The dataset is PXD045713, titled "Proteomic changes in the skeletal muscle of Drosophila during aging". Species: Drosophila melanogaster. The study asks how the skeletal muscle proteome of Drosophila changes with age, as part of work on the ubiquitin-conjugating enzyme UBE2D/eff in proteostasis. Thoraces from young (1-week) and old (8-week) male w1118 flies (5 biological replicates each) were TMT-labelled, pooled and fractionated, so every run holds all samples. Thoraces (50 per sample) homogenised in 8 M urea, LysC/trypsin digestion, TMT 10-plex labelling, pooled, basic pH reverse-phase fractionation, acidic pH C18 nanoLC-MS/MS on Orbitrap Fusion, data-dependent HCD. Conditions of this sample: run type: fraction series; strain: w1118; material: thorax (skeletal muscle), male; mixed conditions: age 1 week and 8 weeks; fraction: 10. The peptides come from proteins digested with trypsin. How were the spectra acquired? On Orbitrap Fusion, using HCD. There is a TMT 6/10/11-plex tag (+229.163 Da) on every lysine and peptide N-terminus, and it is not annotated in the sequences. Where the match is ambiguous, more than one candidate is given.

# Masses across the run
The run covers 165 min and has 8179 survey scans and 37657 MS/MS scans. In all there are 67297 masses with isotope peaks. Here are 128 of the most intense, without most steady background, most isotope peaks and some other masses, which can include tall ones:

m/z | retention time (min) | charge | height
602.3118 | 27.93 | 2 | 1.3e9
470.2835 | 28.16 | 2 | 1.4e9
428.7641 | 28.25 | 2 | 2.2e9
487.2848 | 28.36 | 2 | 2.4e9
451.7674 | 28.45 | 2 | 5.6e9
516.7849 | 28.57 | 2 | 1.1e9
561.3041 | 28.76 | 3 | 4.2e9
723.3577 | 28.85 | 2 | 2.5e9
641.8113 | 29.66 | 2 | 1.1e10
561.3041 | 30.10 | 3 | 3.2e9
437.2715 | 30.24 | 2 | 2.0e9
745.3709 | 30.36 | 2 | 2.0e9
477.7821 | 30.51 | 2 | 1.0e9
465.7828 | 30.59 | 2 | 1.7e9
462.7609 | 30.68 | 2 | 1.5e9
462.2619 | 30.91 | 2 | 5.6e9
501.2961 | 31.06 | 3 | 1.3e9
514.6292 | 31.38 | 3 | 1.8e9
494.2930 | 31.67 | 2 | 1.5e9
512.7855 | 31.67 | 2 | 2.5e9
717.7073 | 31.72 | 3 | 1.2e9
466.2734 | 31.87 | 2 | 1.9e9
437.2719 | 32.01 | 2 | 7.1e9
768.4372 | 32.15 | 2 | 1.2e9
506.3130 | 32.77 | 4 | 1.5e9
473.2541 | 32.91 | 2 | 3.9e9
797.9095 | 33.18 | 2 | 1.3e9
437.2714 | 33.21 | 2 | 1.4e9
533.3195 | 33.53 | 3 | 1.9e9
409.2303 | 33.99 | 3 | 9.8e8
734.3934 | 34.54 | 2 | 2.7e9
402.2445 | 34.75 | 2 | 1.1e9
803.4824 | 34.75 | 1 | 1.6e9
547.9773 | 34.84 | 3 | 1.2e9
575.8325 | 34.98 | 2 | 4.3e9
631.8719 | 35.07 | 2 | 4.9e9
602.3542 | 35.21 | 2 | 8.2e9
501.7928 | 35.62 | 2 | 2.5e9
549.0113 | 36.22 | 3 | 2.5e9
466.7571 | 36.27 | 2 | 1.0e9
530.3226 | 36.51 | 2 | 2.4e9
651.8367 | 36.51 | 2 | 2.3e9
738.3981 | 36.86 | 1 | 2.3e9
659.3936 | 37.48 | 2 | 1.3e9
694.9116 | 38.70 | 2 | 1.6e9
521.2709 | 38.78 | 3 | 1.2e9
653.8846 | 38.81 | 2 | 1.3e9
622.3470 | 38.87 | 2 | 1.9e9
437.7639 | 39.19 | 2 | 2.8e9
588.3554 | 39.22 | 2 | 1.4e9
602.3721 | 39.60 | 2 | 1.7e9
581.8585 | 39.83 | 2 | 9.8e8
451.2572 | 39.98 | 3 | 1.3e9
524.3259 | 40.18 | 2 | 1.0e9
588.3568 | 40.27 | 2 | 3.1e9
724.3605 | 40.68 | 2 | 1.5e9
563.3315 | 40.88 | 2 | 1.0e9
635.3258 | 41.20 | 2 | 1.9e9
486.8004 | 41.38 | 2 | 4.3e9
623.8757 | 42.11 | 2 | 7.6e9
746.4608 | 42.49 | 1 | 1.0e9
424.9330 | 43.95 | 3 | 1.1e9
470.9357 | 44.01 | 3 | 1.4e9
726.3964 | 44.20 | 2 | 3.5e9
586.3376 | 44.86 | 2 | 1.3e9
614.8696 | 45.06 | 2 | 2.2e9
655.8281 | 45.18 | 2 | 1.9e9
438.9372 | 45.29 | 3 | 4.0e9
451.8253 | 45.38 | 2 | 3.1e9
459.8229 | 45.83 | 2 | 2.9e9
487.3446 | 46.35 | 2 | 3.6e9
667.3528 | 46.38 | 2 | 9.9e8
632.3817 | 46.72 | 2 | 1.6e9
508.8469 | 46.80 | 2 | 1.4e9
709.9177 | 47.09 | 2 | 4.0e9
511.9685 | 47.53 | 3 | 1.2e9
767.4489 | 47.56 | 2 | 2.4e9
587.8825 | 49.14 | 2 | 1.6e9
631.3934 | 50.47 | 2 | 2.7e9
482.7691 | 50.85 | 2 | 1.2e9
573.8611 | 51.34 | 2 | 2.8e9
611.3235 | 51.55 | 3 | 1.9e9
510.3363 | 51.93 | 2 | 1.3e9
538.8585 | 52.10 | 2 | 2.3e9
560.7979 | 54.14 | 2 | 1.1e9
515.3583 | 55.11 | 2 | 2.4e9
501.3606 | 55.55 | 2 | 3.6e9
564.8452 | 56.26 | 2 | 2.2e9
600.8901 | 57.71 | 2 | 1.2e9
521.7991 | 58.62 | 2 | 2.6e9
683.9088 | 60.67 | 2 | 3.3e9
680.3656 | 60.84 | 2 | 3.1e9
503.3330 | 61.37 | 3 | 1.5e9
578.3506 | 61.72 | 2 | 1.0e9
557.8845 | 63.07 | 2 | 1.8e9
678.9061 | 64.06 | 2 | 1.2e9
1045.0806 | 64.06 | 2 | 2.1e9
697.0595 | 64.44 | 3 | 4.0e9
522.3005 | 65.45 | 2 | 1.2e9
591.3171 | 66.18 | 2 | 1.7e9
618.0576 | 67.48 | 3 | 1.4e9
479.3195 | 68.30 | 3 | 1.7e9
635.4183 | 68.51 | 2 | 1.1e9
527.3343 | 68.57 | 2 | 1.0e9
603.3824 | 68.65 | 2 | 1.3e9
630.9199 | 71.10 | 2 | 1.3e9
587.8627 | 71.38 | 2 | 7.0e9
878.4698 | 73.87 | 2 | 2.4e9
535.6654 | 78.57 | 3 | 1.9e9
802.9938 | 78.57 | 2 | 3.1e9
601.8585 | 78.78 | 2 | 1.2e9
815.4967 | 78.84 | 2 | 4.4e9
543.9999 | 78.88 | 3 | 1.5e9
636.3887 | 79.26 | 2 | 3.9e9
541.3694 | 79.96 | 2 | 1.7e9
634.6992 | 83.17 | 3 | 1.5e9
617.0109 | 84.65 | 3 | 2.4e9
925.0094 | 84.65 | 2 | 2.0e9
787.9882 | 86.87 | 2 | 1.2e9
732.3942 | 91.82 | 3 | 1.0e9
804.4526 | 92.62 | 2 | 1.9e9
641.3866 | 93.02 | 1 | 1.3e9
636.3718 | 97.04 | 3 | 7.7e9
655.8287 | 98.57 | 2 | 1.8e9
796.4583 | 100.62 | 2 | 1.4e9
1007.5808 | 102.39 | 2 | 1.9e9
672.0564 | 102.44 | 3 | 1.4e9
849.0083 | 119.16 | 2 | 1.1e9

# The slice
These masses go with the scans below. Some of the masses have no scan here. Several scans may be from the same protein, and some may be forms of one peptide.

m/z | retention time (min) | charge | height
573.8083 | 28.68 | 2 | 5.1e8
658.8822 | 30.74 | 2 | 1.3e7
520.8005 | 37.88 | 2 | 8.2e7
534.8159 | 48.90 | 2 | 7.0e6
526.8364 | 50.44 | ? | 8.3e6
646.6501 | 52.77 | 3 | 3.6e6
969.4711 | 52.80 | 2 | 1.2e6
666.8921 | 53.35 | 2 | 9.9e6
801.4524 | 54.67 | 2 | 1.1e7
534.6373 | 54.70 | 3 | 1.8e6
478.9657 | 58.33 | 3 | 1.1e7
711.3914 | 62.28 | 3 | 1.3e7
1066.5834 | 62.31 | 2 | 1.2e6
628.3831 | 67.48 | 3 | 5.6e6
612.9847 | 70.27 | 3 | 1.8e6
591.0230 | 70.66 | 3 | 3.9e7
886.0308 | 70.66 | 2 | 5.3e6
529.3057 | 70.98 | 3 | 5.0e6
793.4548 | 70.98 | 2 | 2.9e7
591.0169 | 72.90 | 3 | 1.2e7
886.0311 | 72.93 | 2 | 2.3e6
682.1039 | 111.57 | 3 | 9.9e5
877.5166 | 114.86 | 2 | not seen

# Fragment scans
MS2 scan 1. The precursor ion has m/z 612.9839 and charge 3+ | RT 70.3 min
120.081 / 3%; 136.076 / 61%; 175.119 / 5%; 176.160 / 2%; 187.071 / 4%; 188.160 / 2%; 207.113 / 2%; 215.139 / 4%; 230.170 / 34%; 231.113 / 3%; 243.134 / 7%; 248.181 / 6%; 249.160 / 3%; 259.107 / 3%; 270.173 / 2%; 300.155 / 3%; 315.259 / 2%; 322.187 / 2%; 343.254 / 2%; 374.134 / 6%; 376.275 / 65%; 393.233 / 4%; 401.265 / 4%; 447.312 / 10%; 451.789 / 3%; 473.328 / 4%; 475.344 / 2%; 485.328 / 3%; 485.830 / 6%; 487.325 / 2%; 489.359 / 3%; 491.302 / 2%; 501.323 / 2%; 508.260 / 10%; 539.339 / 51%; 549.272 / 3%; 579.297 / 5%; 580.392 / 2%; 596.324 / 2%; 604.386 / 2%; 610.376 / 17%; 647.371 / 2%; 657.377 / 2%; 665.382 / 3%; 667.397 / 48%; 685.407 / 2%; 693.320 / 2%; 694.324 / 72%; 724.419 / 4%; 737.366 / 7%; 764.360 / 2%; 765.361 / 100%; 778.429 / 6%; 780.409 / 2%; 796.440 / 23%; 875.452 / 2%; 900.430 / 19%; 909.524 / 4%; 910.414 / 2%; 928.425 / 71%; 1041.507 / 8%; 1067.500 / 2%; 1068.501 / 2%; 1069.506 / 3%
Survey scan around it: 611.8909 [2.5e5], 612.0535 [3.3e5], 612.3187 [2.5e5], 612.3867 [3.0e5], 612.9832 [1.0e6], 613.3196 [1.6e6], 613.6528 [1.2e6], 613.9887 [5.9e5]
Ranking:
1. YDADAYLEGAYK (prob. 99%)
Annotation: Y immonium 136.076, int DA 187.071, int LE-CO 215.139, whole tag 230.170, int LE 243.134, y2^2+ 270.173, int LEG 300.155, y1 376.275, b1 393.233, b2 508.260, y2 539.339, b3 579.297, y3 610.376, y4 667.397, b4 694.324, a5 737.366, b5 765.361, y5-H2O 778.429, y5 796.440, a6 900.430, y6 909.524, b6-H2O 910.414, b6 928.425, b7 1041.507

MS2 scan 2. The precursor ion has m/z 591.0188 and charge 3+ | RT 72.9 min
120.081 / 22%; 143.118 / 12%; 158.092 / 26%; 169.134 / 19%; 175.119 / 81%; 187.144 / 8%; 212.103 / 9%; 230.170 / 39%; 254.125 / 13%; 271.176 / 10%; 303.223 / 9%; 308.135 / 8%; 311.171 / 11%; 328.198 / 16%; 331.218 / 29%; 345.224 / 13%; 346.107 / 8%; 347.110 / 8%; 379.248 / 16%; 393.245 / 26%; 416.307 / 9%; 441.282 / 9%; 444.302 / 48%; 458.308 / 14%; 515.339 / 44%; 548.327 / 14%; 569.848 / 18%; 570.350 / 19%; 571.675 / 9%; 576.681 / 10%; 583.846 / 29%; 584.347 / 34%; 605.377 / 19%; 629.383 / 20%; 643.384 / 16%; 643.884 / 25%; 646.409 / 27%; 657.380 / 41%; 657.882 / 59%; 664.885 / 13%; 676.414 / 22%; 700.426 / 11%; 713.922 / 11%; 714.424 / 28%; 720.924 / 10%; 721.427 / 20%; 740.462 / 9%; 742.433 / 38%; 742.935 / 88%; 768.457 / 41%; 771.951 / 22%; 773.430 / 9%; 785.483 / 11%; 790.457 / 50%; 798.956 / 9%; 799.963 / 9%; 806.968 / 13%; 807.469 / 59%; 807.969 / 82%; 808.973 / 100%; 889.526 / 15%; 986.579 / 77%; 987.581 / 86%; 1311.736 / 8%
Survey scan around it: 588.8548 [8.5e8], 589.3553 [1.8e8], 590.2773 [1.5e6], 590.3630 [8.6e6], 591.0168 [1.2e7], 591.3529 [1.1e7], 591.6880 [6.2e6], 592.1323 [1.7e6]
Ranking:
1. TIANRPVNAFLGIR (prob. 90%)
Annotation: F immonium 120.081, y1-NH3 158.092, y1 175.119, whole tag 230.170, y2-NH3 271.176, a1 303.223, int PVN 311.171, y3-NH3 328.198, b1 331.218, y3 345.224, b5^2+ 393.245, a2 416.307, y4-NH3 441.282, b2 444.302, y4 458.308, b3 515.339, b8^2+ 548.327, b9^2+ 583.846, b9^2+ iso1 584.347, y5 605.377, b4 629.383, b10^2+ 657.380, b10^2+ iso1 657.882, y6 676.414, b11^2+ 713.922, y13^2+ 720.924, b12^2+ 742.433, b5-NH3 768.457, y7-NH3 773.430, b5 785.483, y7 790.457, y8 889.526, y9 986.579, y9 iso1 987.581

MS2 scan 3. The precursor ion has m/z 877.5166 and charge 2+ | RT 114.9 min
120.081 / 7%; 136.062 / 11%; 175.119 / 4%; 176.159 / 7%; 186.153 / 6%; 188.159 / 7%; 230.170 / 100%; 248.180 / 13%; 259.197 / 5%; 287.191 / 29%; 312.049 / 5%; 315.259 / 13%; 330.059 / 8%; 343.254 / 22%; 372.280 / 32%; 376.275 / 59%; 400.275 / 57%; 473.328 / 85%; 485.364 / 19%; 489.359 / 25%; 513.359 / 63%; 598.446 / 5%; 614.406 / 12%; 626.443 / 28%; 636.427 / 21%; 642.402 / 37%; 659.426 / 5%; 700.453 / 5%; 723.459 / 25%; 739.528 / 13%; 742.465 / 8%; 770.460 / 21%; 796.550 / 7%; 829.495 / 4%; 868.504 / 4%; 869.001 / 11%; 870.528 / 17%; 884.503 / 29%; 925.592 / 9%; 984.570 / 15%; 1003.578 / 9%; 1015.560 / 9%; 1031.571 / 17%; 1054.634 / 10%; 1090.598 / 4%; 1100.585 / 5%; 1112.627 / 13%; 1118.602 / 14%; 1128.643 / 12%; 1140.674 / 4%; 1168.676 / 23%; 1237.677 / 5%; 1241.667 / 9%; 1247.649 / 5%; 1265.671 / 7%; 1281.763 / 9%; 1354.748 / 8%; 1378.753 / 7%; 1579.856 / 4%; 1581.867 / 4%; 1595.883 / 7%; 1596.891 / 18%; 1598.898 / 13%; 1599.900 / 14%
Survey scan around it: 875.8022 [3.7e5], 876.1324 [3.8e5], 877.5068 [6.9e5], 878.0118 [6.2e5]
Ranking:
1. GILEQNFSFLK (prob. 99%)
Annotation: F immonium 120.081, whole tag 230.170, a1 259.197, b1 287.191, a2 372.280, y1 376.275, b2 400.275, a3 485.364, y2 489.359, b3 513.359, a4 614.406, y3 636.427, b4 642.402, y4 723.459, a5 742.465, b5 770.460, p-H2O^2+ 868.504, p-NH3^2+ 869.001, y5 870.528, b6 884.503, y6 984.570, a7 1003.578, b7 1031.571, b8-H2O 1100.585, y7 1112.627, b8 1118.602, a9 1237.677, y8 1241.667, b9-H2O 1247.649, b9 1265.671, y9 1354.748, b10 1378.753

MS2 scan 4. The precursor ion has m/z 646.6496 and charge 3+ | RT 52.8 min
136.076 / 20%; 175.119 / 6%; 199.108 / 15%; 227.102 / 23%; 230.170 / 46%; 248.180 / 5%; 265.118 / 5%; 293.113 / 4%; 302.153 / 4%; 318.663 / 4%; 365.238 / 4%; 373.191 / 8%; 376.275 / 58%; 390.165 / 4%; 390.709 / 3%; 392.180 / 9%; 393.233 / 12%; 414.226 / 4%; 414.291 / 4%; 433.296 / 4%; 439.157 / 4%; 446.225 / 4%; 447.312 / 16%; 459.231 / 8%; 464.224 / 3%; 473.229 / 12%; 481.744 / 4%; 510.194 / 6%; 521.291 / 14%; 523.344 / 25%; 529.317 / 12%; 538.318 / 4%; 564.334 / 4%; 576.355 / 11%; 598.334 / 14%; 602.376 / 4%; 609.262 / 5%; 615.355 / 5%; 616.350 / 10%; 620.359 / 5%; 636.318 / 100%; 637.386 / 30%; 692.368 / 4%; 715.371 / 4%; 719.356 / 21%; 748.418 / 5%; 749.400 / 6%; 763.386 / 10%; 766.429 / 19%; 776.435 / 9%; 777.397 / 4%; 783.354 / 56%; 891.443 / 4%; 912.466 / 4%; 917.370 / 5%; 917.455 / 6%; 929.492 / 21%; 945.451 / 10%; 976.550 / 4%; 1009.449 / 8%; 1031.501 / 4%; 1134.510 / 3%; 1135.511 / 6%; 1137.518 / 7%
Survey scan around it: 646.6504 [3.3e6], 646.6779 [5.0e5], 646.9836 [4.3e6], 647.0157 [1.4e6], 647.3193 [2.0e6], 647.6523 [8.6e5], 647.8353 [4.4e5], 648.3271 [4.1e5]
Ranking:
1. YQDM(+15.99)PEYENFK (prob. 99%)
Annotation: Y immonium 136.076, int PE-CO 199.108, int PE 227.102, whole tag 230.170, int EY-CO 265.118, int EY 293.113, a1 365.238, y1 376.275, int PEY 390.165, b1 393.233, b2 521.291, y2 523.344, y3-NH3 620.359, b3 636.318, y3 637.386, b4-CH4SO 719.356, y4-H2O 748.418, y4-NH3 749.400, y4 766.429, b4 783.354, y5-NH3 912.466, y5 929.492, b6-CH4SO 945.451, b6 1009.449
Further peaks fit a co-eluting peptide: ALDSM(+15.99)QASLEAEAK, 3+, precursor 646.68. Ions: b2 414.291, y2 447.312, b3 529.317, y3 576.355, b4 616.350, b5 763.386, y5 776.435, b6 891.443, y7 976.550

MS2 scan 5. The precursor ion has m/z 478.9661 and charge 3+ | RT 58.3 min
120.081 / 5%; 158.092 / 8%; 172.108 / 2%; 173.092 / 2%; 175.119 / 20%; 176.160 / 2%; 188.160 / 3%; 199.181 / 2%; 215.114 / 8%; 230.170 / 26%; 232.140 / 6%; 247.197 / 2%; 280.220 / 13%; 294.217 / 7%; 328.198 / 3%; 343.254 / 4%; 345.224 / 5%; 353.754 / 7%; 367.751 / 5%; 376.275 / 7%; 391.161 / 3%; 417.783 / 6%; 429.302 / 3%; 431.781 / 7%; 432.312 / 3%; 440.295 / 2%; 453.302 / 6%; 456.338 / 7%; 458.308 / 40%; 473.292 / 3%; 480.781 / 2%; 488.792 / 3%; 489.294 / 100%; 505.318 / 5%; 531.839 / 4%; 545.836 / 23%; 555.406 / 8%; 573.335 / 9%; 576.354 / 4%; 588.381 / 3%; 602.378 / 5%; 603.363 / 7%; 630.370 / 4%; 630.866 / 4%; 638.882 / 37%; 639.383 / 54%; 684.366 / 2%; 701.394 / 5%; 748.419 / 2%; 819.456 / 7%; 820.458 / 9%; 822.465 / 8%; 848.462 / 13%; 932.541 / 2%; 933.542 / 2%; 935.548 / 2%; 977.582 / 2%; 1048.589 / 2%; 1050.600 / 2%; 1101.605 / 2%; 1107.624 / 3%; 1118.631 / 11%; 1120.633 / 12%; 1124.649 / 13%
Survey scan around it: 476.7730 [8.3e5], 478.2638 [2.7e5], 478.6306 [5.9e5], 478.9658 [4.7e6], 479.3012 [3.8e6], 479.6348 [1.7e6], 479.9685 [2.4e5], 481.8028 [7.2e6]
Ranking:
1. KFQDLIGR (prob. 99%)
Annotation: F immonium 120.081, y1-NH3 158.092, y1 175.119, y2-NH3 215.114, whole tag 230.170, y2 232.140, b1^2+ 294.217, y3-NH3 328.198, y3 345.224, b2^2+ 367.751, int FQD 391.161, b3^2+ 431.781, y4-H2O 440.295, y4 458.308, p-NH3^3+ 473.292, b4-NH3^2+ 480.781, b4^2+ 489.294, b5^2+ 545.836, y5 573.335, b6^2+ 602.378, y6-NH3 684.366, y6 701.394, y7 848.462, b4 977.582

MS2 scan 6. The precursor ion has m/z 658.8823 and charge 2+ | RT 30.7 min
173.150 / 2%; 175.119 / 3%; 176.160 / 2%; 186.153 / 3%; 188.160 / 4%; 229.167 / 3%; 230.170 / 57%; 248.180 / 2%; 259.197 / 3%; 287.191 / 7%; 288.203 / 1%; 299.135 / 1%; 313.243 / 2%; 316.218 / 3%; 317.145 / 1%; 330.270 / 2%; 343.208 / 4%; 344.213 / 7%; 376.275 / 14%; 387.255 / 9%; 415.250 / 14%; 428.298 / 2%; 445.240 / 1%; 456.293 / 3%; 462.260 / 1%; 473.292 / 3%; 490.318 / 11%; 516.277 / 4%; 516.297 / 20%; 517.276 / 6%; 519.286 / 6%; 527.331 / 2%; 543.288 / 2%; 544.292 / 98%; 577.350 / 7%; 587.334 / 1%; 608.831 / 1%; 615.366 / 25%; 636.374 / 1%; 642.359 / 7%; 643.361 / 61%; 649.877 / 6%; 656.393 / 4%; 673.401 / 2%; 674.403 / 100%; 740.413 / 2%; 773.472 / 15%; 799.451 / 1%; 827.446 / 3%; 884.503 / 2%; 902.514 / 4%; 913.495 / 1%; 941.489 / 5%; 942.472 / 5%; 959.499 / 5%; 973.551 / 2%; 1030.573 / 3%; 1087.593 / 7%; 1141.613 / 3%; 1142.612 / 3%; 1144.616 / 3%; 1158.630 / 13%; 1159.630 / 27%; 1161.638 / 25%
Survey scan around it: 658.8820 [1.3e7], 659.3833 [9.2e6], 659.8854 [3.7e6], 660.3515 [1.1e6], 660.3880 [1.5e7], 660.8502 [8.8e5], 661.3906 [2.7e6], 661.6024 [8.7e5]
Ranking:
1. GGAEVPSNK (prob. 99%)
Annotation: whole tag 230.170, a1 259.197, b1 287.191, int PSN 299.135, a2 316.218, b2 344.213, y1 376.275, a3 387.255, b3 415.250, y2-NH3 473.292, y2 490.318, a4 516.297, b4 544.292, y3 577.350, a5 615.366, b5 643.361, p-H2O^2+ 649.877, y4-H2O 656.393, y4 674.403, b6 740.413, y5 773.472, a7 799.451, b7 827.446, y6-H2O 884.503, y6 902.514, a8 913.495, b8 941.489, y7 973.551, y8 1030.573

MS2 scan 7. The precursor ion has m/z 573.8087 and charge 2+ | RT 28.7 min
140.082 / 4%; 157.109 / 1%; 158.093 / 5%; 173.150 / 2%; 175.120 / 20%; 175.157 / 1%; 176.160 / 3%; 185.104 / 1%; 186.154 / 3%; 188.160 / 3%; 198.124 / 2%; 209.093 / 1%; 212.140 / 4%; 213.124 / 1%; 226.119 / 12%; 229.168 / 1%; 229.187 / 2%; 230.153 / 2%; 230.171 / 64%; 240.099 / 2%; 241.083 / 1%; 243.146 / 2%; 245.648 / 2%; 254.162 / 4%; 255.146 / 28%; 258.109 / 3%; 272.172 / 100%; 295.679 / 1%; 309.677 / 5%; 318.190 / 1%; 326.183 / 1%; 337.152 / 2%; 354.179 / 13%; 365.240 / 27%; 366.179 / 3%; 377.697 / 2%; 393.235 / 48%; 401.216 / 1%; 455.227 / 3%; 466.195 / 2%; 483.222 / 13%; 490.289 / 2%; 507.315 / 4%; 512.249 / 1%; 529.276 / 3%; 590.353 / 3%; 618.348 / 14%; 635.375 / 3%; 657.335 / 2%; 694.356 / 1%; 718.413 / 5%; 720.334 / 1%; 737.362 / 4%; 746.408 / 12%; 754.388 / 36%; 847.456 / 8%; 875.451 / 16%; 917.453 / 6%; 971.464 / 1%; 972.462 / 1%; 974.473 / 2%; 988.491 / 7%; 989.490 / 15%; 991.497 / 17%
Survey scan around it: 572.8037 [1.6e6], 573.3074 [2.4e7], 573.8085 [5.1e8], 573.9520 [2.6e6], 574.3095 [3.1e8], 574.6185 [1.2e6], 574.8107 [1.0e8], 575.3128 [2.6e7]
Ranking:
1. YPQQEPR (prob. 99%)
Annotation: y1-H2O 157.109, y1-NH3 158.093, y1 175.120, int PQ-CO 198.124, int PQ 226.119, whole tag 230.171, int QE-H2O 240.099, y2-H2O 254.162, y2-NH3 255.146, int QE 258.109, y2 272.172, int PQQ 354.179, a1 365.240, y6^2+ 377.697, b1 393.235, y3 401.216, int PQQE 483.222, b2 490.289, y4-NH3 512.249, y4 529.276, a3 590.353, b3 618.348, y5 657.335, a4 718.413, y6-NH3 737.362, b4 746.408, y6 754.388, a5 847.456, b5 875.451

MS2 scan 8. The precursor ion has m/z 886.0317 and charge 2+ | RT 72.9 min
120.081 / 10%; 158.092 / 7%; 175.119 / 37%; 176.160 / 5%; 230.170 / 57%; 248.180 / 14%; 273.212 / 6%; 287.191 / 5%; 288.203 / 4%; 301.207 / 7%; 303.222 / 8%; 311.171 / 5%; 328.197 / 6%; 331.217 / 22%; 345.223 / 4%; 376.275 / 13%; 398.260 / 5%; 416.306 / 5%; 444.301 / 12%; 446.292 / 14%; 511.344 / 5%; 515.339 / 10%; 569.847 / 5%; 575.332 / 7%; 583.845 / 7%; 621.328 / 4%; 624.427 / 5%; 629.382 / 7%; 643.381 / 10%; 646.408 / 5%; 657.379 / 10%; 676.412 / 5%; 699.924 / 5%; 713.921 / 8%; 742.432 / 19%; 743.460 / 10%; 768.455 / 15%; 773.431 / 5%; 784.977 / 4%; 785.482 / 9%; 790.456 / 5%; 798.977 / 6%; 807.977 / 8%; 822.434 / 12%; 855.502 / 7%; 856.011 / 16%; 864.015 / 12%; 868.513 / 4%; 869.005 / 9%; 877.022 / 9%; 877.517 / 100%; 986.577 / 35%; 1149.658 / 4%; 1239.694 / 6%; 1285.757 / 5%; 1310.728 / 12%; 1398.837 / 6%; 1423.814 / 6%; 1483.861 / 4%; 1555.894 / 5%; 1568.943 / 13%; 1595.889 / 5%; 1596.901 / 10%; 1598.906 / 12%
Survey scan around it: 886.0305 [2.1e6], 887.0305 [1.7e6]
Same neutral mass as scan 2, at another charge and at about the same time. Shared peaks include scan 2's b10^2+, b11^2+, b12^2+, y1, y3, y6, y7 and y9.
Ranking:
1. TIANRPVNAFLGIR (prob. 99%)
Annotation: F immonium 120.081, y1-NH3 158.092, y1 175.119, whole tag 230.170, y2 288.203, a1 303.222, int PVN 311.171, y3-NH3 328.197, b1 331.217, y3 345.223, a2 416.306, b2 444.301, b3 515.339, b9-NH3^2+ 575.332, b9^2+ 583.845, b4 629.382, b10^2+ 657.379, y6 676.412, b11^2+ 713.921, b12^2+ 742.432, b5-NH3 768.455, y7-NH3 773.431, b5 785.482, y7 790.456, b13^2+ 798.977, p-H2O^2+ 877.022, p-NH3^2+ 877.517, y9 986.577, b9-NH3 1149.658, y11-NH3 1239.694, y12-NH3 1310.728, y13-NH3 1423.814, b12 1483.861

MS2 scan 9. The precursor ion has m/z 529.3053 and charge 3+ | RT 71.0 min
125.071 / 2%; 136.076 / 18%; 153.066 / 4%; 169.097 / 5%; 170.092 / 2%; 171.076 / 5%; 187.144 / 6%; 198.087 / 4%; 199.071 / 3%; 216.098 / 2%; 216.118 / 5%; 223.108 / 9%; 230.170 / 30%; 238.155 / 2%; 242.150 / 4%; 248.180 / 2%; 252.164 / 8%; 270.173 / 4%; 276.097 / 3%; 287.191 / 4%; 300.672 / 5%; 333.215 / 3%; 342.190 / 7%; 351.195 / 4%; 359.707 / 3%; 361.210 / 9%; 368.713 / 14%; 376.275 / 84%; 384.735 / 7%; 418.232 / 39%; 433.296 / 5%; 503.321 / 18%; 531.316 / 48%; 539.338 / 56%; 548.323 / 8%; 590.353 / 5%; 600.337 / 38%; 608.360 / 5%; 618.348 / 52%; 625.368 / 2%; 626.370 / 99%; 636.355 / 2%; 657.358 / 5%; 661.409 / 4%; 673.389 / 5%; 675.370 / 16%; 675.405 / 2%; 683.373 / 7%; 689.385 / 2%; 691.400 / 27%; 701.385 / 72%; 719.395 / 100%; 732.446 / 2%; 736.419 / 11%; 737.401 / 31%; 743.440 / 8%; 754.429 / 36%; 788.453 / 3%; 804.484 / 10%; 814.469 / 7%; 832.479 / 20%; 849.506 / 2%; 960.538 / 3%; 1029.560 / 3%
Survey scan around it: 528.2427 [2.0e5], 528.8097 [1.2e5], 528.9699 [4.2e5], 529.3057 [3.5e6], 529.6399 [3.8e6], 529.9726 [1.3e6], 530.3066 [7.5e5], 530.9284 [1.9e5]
Ranking:
1. MGISTLQSYK (prob. 99%)
Annotation: Y immonium 136.076, int QS-H2O 198.087, int QS 216.098, whole tag 230.170, int LQ 242.150, y2^2+ 270.173, a1 333.215, b1 361.210, y4-H2O^2+ 368.713, y1 376.275, b2 418.232, a3 503.321, b3 531.316, y2 539.338, a4 590.353, b4-H2O 600.337, y3-H2O 608.360, b4 618.348, y3 626.370, a5 691.400, b5-H2O 701.385, b5 719.395, y4-H2O 736.419, y4-NH3 737.401, y4 754.429, a6 804.484, b6-H2O 814.469, b6 832.479, y5-H2O 849.506, b7 960.538, b8-H2O 1029.560

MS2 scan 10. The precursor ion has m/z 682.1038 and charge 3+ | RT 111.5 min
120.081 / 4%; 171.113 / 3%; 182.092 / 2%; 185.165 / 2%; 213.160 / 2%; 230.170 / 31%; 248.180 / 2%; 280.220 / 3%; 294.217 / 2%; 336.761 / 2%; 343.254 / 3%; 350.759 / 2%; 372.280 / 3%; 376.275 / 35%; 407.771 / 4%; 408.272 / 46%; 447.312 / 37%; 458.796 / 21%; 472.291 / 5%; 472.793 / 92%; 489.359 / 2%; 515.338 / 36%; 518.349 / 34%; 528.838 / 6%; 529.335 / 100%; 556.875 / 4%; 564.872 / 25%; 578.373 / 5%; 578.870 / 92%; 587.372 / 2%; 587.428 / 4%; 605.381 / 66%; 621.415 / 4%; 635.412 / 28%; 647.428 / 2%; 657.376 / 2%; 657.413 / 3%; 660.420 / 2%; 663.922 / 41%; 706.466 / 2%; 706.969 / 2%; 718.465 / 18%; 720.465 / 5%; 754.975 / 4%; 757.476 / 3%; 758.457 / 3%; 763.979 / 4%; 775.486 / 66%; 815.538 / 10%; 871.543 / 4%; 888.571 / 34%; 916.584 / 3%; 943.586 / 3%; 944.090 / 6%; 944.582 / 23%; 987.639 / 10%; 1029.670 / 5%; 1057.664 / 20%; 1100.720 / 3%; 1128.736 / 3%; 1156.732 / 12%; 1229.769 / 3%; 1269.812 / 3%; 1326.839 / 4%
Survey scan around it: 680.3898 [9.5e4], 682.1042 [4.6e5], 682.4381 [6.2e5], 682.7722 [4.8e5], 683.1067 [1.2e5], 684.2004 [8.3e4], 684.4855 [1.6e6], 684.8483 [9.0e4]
Ranking:
1. KLDEIVLGLSAAK (prob. 99%)
Annotation: int LG 171.113, int IV-CO 185.165, int IV 213.160, whole tag 230.170, b1^2+ 294.217, b2^2+ 350.759, y1 376.275, b3^2+ 408.272, y2 447.312, b4^2+ 472.793, y3 518.349, b5^2+ 529.335, b6^2+ 578.870, y4-H2O 587.372, b1 587.428, y4 605.381, b7^2+ 635.412, b8^2+ 663.922, y5 718.465, b9^2+ 720.465, b10-H2O^2+ 754.975, y6-H2O 757.476, y6-NH3 758.457, b10^2+ 763.979, y6 775.486, b3 815.538, y7-NH3 871.543, y7 888.571, a4 916.584, b4 944.582, y8 987.639, a5 1029.670, b5 1057.664, y9 1100.720, a6 1128.736, b6 1156.732, y10 1229.769, b7 1269.812, b8 1326.839

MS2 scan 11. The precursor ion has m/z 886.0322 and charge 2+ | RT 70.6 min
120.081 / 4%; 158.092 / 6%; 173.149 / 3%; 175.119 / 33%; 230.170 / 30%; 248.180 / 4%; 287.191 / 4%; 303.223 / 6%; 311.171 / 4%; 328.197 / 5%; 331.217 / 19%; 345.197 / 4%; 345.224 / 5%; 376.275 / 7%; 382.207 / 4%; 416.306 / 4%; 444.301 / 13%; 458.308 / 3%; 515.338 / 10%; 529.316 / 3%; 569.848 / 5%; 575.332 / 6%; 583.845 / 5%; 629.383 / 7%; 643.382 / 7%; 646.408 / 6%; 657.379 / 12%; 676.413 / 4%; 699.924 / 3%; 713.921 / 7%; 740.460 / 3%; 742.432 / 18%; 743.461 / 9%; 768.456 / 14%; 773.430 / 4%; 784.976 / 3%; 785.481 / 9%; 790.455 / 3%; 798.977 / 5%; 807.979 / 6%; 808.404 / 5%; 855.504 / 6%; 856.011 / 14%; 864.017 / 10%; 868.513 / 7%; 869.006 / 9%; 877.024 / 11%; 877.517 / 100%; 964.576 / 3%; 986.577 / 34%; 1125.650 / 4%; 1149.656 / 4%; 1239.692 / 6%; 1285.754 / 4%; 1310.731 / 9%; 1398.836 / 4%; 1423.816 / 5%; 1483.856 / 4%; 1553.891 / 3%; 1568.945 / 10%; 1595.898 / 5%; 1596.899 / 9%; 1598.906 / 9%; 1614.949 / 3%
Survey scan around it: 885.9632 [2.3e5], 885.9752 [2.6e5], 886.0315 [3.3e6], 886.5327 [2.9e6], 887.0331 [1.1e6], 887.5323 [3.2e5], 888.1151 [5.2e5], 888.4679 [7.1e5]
The same precursor as scan 8, but 2 min earlier. The peaks in common include that scan's b12, b12^2+, b13^2+, y1, y3, y6, y7 and y9.
Ranking:
1. TIANRPVNAFLGIR (prob. 99%)
Annotation: F immonium 120.081, y1-NH3 158.092, y1 175.119, whole tag 230.170, a1 303.223, int PVN 311.171, y3-NH3 328.197, b1 331.217, y3 345.224, int PVNA 382.207, a2 416.306, b2 444.301, y4 458.308, b3 515.338, b9-NH3^2+ 575.332, b9^2+ 583.845, b4 629.383, b10^2+ 657.379, y6 676.413, b11^2+ 713.921, b12^2+ 742.432, b5-NH3 768.456, y7-NH3 773.430, b5 785.481, y7 790.455, b13^2+ 798.977, p-H2O^2+ 877.024, p-NH3^2+ 877.517, b7-NH3 964.576, y9 986.577, y10-NH3 1125.650, b9-NH3 1149.656, y11-NH3 1239.692, y12-NH3 1310.731, y13-NH3 1423.816, b12 1483.856

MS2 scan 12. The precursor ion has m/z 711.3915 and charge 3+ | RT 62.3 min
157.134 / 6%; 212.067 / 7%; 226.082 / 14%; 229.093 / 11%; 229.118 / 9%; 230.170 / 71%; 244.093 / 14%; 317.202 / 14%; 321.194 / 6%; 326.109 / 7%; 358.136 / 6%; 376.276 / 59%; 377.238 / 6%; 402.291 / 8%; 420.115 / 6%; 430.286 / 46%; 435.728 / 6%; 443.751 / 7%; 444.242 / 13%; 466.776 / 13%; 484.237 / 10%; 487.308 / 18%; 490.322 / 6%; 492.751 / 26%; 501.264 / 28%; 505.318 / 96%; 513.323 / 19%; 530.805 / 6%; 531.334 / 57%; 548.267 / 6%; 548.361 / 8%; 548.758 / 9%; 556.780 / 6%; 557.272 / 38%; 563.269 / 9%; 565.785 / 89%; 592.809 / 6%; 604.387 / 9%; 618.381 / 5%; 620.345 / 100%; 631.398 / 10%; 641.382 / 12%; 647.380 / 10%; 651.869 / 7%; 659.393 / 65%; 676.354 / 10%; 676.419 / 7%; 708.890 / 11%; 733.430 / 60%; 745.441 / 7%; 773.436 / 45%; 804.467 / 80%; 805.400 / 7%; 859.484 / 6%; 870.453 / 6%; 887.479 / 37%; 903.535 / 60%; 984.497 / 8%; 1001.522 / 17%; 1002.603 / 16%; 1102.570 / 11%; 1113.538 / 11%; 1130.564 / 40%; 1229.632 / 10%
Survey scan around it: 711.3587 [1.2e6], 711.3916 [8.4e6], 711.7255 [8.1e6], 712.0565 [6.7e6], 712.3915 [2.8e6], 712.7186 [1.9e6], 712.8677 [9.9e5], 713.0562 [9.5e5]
Ranking:
1. SLTQNNNEVVALDEK (prob. 99%)
Annotation: int NE-H2O 226.082, int NN 229.093, int EV 229.118, whole tag 230.170, int NE 244.093, b1 317.202, int NNE 358.136, y1 376.276, a2 402.291, b2 430.286, y2-H2O 487.308, y2 505.318, b3-H2O 513.323, b3 531.334, y3 620.345, a4 631.398, b4-H2O 641.382, b4 659.393, y4 733.430, a5 745.441, b5 773.436, y5 804.467, a6 859.484, b6-NH3 870.453, b6 887.479, y6 903.535, b7-NH3 984.497, b7 1001.522, y7 1002.603, a8 1102.570, b8-NH3 1113.538, b8 1130.564, b9 1229.632

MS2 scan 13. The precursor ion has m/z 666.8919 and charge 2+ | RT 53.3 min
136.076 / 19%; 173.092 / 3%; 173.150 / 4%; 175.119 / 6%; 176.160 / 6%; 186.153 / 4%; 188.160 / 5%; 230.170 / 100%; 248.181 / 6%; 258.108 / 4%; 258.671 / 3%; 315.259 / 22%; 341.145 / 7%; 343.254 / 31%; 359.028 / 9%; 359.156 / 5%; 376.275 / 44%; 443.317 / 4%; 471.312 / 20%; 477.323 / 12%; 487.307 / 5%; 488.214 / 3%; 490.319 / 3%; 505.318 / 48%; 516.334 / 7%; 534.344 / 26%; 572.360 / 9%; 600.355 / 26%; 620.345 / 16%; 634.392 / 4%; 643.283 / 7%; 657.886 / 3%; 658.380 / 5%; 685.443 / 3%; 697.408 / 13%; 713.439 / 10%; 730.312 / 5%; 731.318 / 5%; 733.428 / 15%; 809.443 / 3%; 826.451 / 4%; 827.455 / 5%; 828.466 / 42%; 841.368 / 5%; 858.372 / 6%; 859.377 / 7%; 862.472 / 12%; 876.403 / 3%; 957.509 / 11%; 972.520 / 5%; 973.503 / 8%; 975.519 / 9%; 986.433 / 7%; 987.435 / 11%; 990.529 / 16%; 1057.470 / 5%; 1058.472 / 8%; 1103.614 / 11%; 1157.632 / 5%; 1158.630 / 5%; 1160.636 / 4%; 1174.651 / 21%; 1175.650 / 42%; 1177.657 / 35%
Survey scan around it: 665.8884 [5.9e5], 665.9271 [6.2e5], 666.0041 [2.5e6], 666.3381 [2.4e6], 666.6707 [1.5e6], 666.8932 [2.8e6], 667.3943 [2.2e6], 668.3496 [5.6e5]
Ranking:
1. LQELDEK (prob. 95%)
Annotation: whole tag 230.170, int QE 258.108, a1 315.259, b1 343.254, y1 376.275, a2 443.317, b2 471.312, y2-H2O 487.307, y2 505.318, a3 572.360, b3 600.355, y3 620.345, p-H2O^2+ 657.886, p-NH3^2+ 658.380, a4 685.443, b4 713.439, y4 733.428, b5 828.466, y5 862.472, b6 957.509, y6-H2O 972.520, y6-NH3 973.503, y6 990.529

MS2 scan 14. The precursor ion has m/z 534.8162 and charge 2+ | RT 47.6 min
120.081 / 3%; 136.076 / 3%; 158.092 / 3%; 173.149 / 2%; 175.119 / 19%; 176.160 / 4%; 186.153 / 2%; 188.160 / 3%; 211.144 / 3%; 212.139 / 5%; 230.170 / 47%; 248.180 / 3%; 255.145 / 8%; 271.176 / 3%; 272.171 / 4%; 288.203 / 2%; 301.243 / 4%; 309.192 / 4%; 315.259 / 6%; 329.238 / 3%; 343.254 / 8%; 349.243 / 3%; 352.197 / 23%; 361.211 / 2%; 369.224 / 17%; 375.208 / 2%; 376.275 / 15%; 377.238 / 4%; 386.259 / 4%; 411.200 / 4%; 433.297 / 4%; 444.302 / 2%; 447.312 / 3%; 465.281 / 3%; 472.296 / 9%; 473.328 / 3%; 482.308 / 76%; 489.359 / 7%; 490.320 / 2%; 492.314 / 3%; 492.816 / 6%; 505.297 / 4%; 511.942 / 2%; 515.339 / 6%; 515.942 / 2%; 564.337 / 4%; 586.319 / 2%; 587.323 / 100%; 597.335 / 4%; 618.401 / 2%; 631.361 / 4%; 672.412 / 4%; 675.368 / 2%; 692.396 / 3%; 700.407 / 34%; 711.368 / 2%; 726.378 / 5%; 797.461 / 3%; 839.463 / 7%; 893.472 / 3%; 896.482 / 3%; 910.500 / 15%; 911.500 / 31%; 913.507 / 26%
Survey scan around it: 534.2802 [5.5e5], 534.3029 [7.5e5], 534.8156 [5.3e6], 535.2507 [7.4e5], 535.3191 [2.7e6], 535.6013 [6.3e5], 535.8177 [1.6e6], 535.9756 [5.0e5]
Ranking:
1. LEDLPPR (prob. 99%)
Annotation: y1-NH3 158.092, y1 175.119, int LP 211.144, whole tag 230.170, y2-NH3 255.145, y2 272.171, a1 315.259, b1 343.254, y3-NH3 352.197, y3 369.224, a2 444.302, y4-NH3 465.281, b2 472.296, y4 482.308, b3 587.323, y5 597.335, a4 672.412, b4 700.407, y6 726.378, b5 797.461

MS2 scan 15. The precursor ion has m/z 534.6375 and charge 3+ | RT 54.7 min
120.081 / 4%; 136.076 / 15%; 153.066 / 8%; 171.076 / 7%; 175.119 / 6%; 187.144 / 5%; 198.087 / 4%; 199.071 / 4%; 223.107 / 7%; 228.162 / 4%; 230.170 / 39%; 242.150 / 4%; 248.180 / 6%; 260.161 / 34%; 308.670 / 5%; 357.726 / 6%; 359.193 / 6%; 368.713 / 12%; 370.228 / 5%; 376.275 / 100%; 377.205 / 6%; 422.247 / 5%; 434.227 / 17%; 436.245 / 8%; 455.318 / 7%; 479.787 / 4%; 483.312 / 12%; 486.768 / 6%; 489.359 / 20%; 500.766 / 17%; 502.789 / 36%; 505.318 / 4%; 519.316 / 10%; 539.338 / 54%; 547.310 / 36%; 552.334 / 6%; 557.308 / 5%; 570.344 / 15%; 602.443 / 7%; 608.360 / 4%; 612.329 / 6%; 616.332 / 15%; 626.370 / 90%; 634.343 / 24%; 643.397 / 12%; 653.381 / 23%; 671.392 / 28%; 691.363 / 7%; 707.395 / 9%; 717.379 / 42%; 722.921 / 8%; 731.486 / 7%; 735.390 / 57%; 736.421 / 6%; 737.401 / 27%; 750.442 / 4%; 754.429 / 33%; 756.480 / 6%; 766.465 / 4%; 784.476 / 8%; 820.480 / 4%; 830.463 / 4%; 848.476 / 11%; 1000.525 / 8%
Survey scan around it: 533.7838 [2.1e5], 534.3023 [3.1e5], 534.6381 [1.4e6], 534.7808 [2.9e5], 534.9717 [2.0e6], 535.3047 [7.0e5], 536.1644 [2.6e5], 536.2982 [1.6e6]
Compared with scan 9, this peptide measures about 16.00 Da heavier. The peaks in common include that scan's y1, y2, y3 and y4. Moved by the same mass: scan 9's b1 to 377.205, b2 to 434.227, b3 to 547.310, b4 to 634.343, b5 to 735.390.
Ranking:
1. M(+15.99)GISTLQSYK (prob. 99%)
Annotation: Y immonium 136.076, whole tag 230.170, int LQ 242.150, int GIST 359.193, y4-H2O^2+ 368.713, b2-CH4SO 370.228, y1 376.275, b1 377.205, b2 434.227, b3-CH4SO 483.312, a3 519.316, y2 539.338, b3 547.310, b4-CH4SO 570.344, y3-H2O 608.360, b4-H2O 616.332, y3 626.370, b4 634.343, b5-CH4SO 671.392, a5 707.395, b5-H2O 717.379, b5 735.390, y4-H2O 736.421, y4-NH3 737.401, y4 754.429, b6-CH4SO 784.476, a6 820.480, b6-H2O 830.463, b6 848.476

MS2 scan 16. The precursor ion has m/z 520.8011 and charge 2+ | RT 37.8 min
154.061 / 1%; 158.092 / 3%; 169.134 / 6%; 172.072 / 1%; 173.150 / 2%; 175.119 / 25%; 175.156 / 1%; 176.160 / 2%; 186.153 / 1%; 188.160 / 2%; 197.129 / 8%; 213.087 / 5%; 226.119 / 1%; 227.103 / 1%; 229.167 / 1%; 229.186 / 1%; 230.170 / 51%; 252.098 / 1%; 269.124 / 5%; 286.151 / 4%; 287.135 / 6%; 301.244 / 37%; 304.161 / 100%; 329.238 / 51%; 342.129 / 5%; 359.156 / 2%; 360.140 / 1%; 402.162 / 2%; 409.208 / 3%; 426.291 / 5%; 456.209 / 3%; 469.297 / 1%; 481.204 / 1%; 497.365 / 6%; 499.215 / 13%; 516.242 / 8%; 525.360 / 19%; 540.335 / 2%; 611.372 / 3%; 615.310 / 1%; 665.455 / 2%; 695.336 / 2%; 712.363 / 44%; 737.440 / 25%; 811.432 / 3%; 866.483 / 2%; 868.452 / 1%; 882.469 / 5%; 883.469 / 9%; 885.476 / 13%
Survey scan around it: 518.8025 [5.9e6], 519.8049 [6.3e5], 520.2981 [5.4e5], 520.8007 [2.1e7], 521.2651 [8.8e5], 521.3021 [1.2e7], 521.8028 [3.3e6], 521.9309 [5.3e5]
Ranking:
1. VPVPDER (prob. 99%)
Annotation: y1-NH3 158.092, int PV-CO 169.134, y1 175.119, int PV 197.129, int PD 213.087, whole tag 230.170, y2-H2O 286.151, y2-NH3 287.135, a1 301.244, y2 304.161, b1 329.238, int PDE 342.129, y3-NH3 402.162, int PVPD 409.208, b2 426.291, a3 497.365, y4-NH3 499.215, y4 516.242, b3 525.360, y5 615.310, y6-NH3 695.336, y6 712.363, b5 737.440, b6 866.483

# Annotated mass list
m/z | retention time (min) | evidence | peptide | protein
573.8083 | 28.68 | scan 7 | YPQQEPR | Glt
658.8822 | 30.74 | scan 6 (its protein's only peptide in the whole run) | GGAEVPSNK | ebi (rests on one peptide)
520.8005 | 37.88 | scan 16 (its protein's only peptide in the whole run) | VPVPDER | CG1354 (rests on one peptide)
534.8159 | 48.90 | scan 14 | LEDLPPR | LD44914p (Q95TK5)
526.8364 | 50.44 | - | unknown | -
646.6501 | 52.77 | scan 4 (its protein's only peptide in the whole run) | YQDM(+15.99)PEYENFK | Sec23 (rests on one peptide)
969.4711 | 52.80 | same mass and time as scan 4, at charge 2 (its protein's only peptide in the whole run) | YQDM(+15.99)PEYENFK | Sec23 (rests on one peptide)
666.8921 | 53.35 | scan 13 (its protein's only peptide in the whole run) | LQELDEK | Cip4-RB (rests on one peptide)
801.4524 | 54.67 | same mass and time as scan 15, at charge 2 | M(+15.99)GISTLQSYK | Glts
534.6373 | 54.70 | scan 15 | M(+15.99)GISTLQSYK | Glts
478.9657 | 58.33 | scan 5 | KFQDLIGR | Glts
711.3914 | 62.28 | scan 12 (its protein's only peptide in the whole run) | SLTQNNNEVVALDEK | Usp10 (rests on one peptide)
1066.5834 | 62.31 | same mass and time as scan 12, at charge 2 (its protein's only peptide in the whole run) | SLTQNNNEVVALDEK | Usp10 (rests on one peptide)
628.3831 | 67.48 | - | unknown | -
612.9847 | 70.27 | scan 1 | YDADAYLEGAYK | kis
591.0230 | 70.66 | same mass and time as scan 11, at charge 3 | TIANRPVNAFLGIR | Glt
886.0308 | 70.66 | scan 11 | TIANRPVNAFLGIR | Glt
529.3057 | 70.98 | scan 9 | MGISTLQSYK | Glts
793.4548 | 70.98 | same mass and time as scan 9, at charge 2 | MGISTLQSYK | Glts
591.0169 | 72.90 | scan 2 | TIANRPVNAFLGIR | Glt
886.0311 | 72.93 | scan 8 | TIANRPVNAFLGIR | Glt
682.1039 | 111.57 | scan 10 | KLDEIVLGLSAAK | kis
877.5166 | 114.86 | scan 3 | GILEQNFSFLK | kis

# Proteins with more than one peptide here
- Scans 1, 3 and 10: 3 peptides of Kismet, isoform C (kis, B7Z002). These scans cover residues 2281-2291, 2858-2869 and 4321-4333 of its 5517 residues.
- Scans 2, 7, 8 and 11: 2 peptides of Glutactin (Glt, P33438). These scans cover residues 78-91 and 675-681 of its 1026 residues.
- Scans 5, 9 and 15: 2 peptides of Glutamate synthase [NADH] (Glts, M9NFH8). These scans cover residues 808-817 and 1258-1265 of its 2115 residues.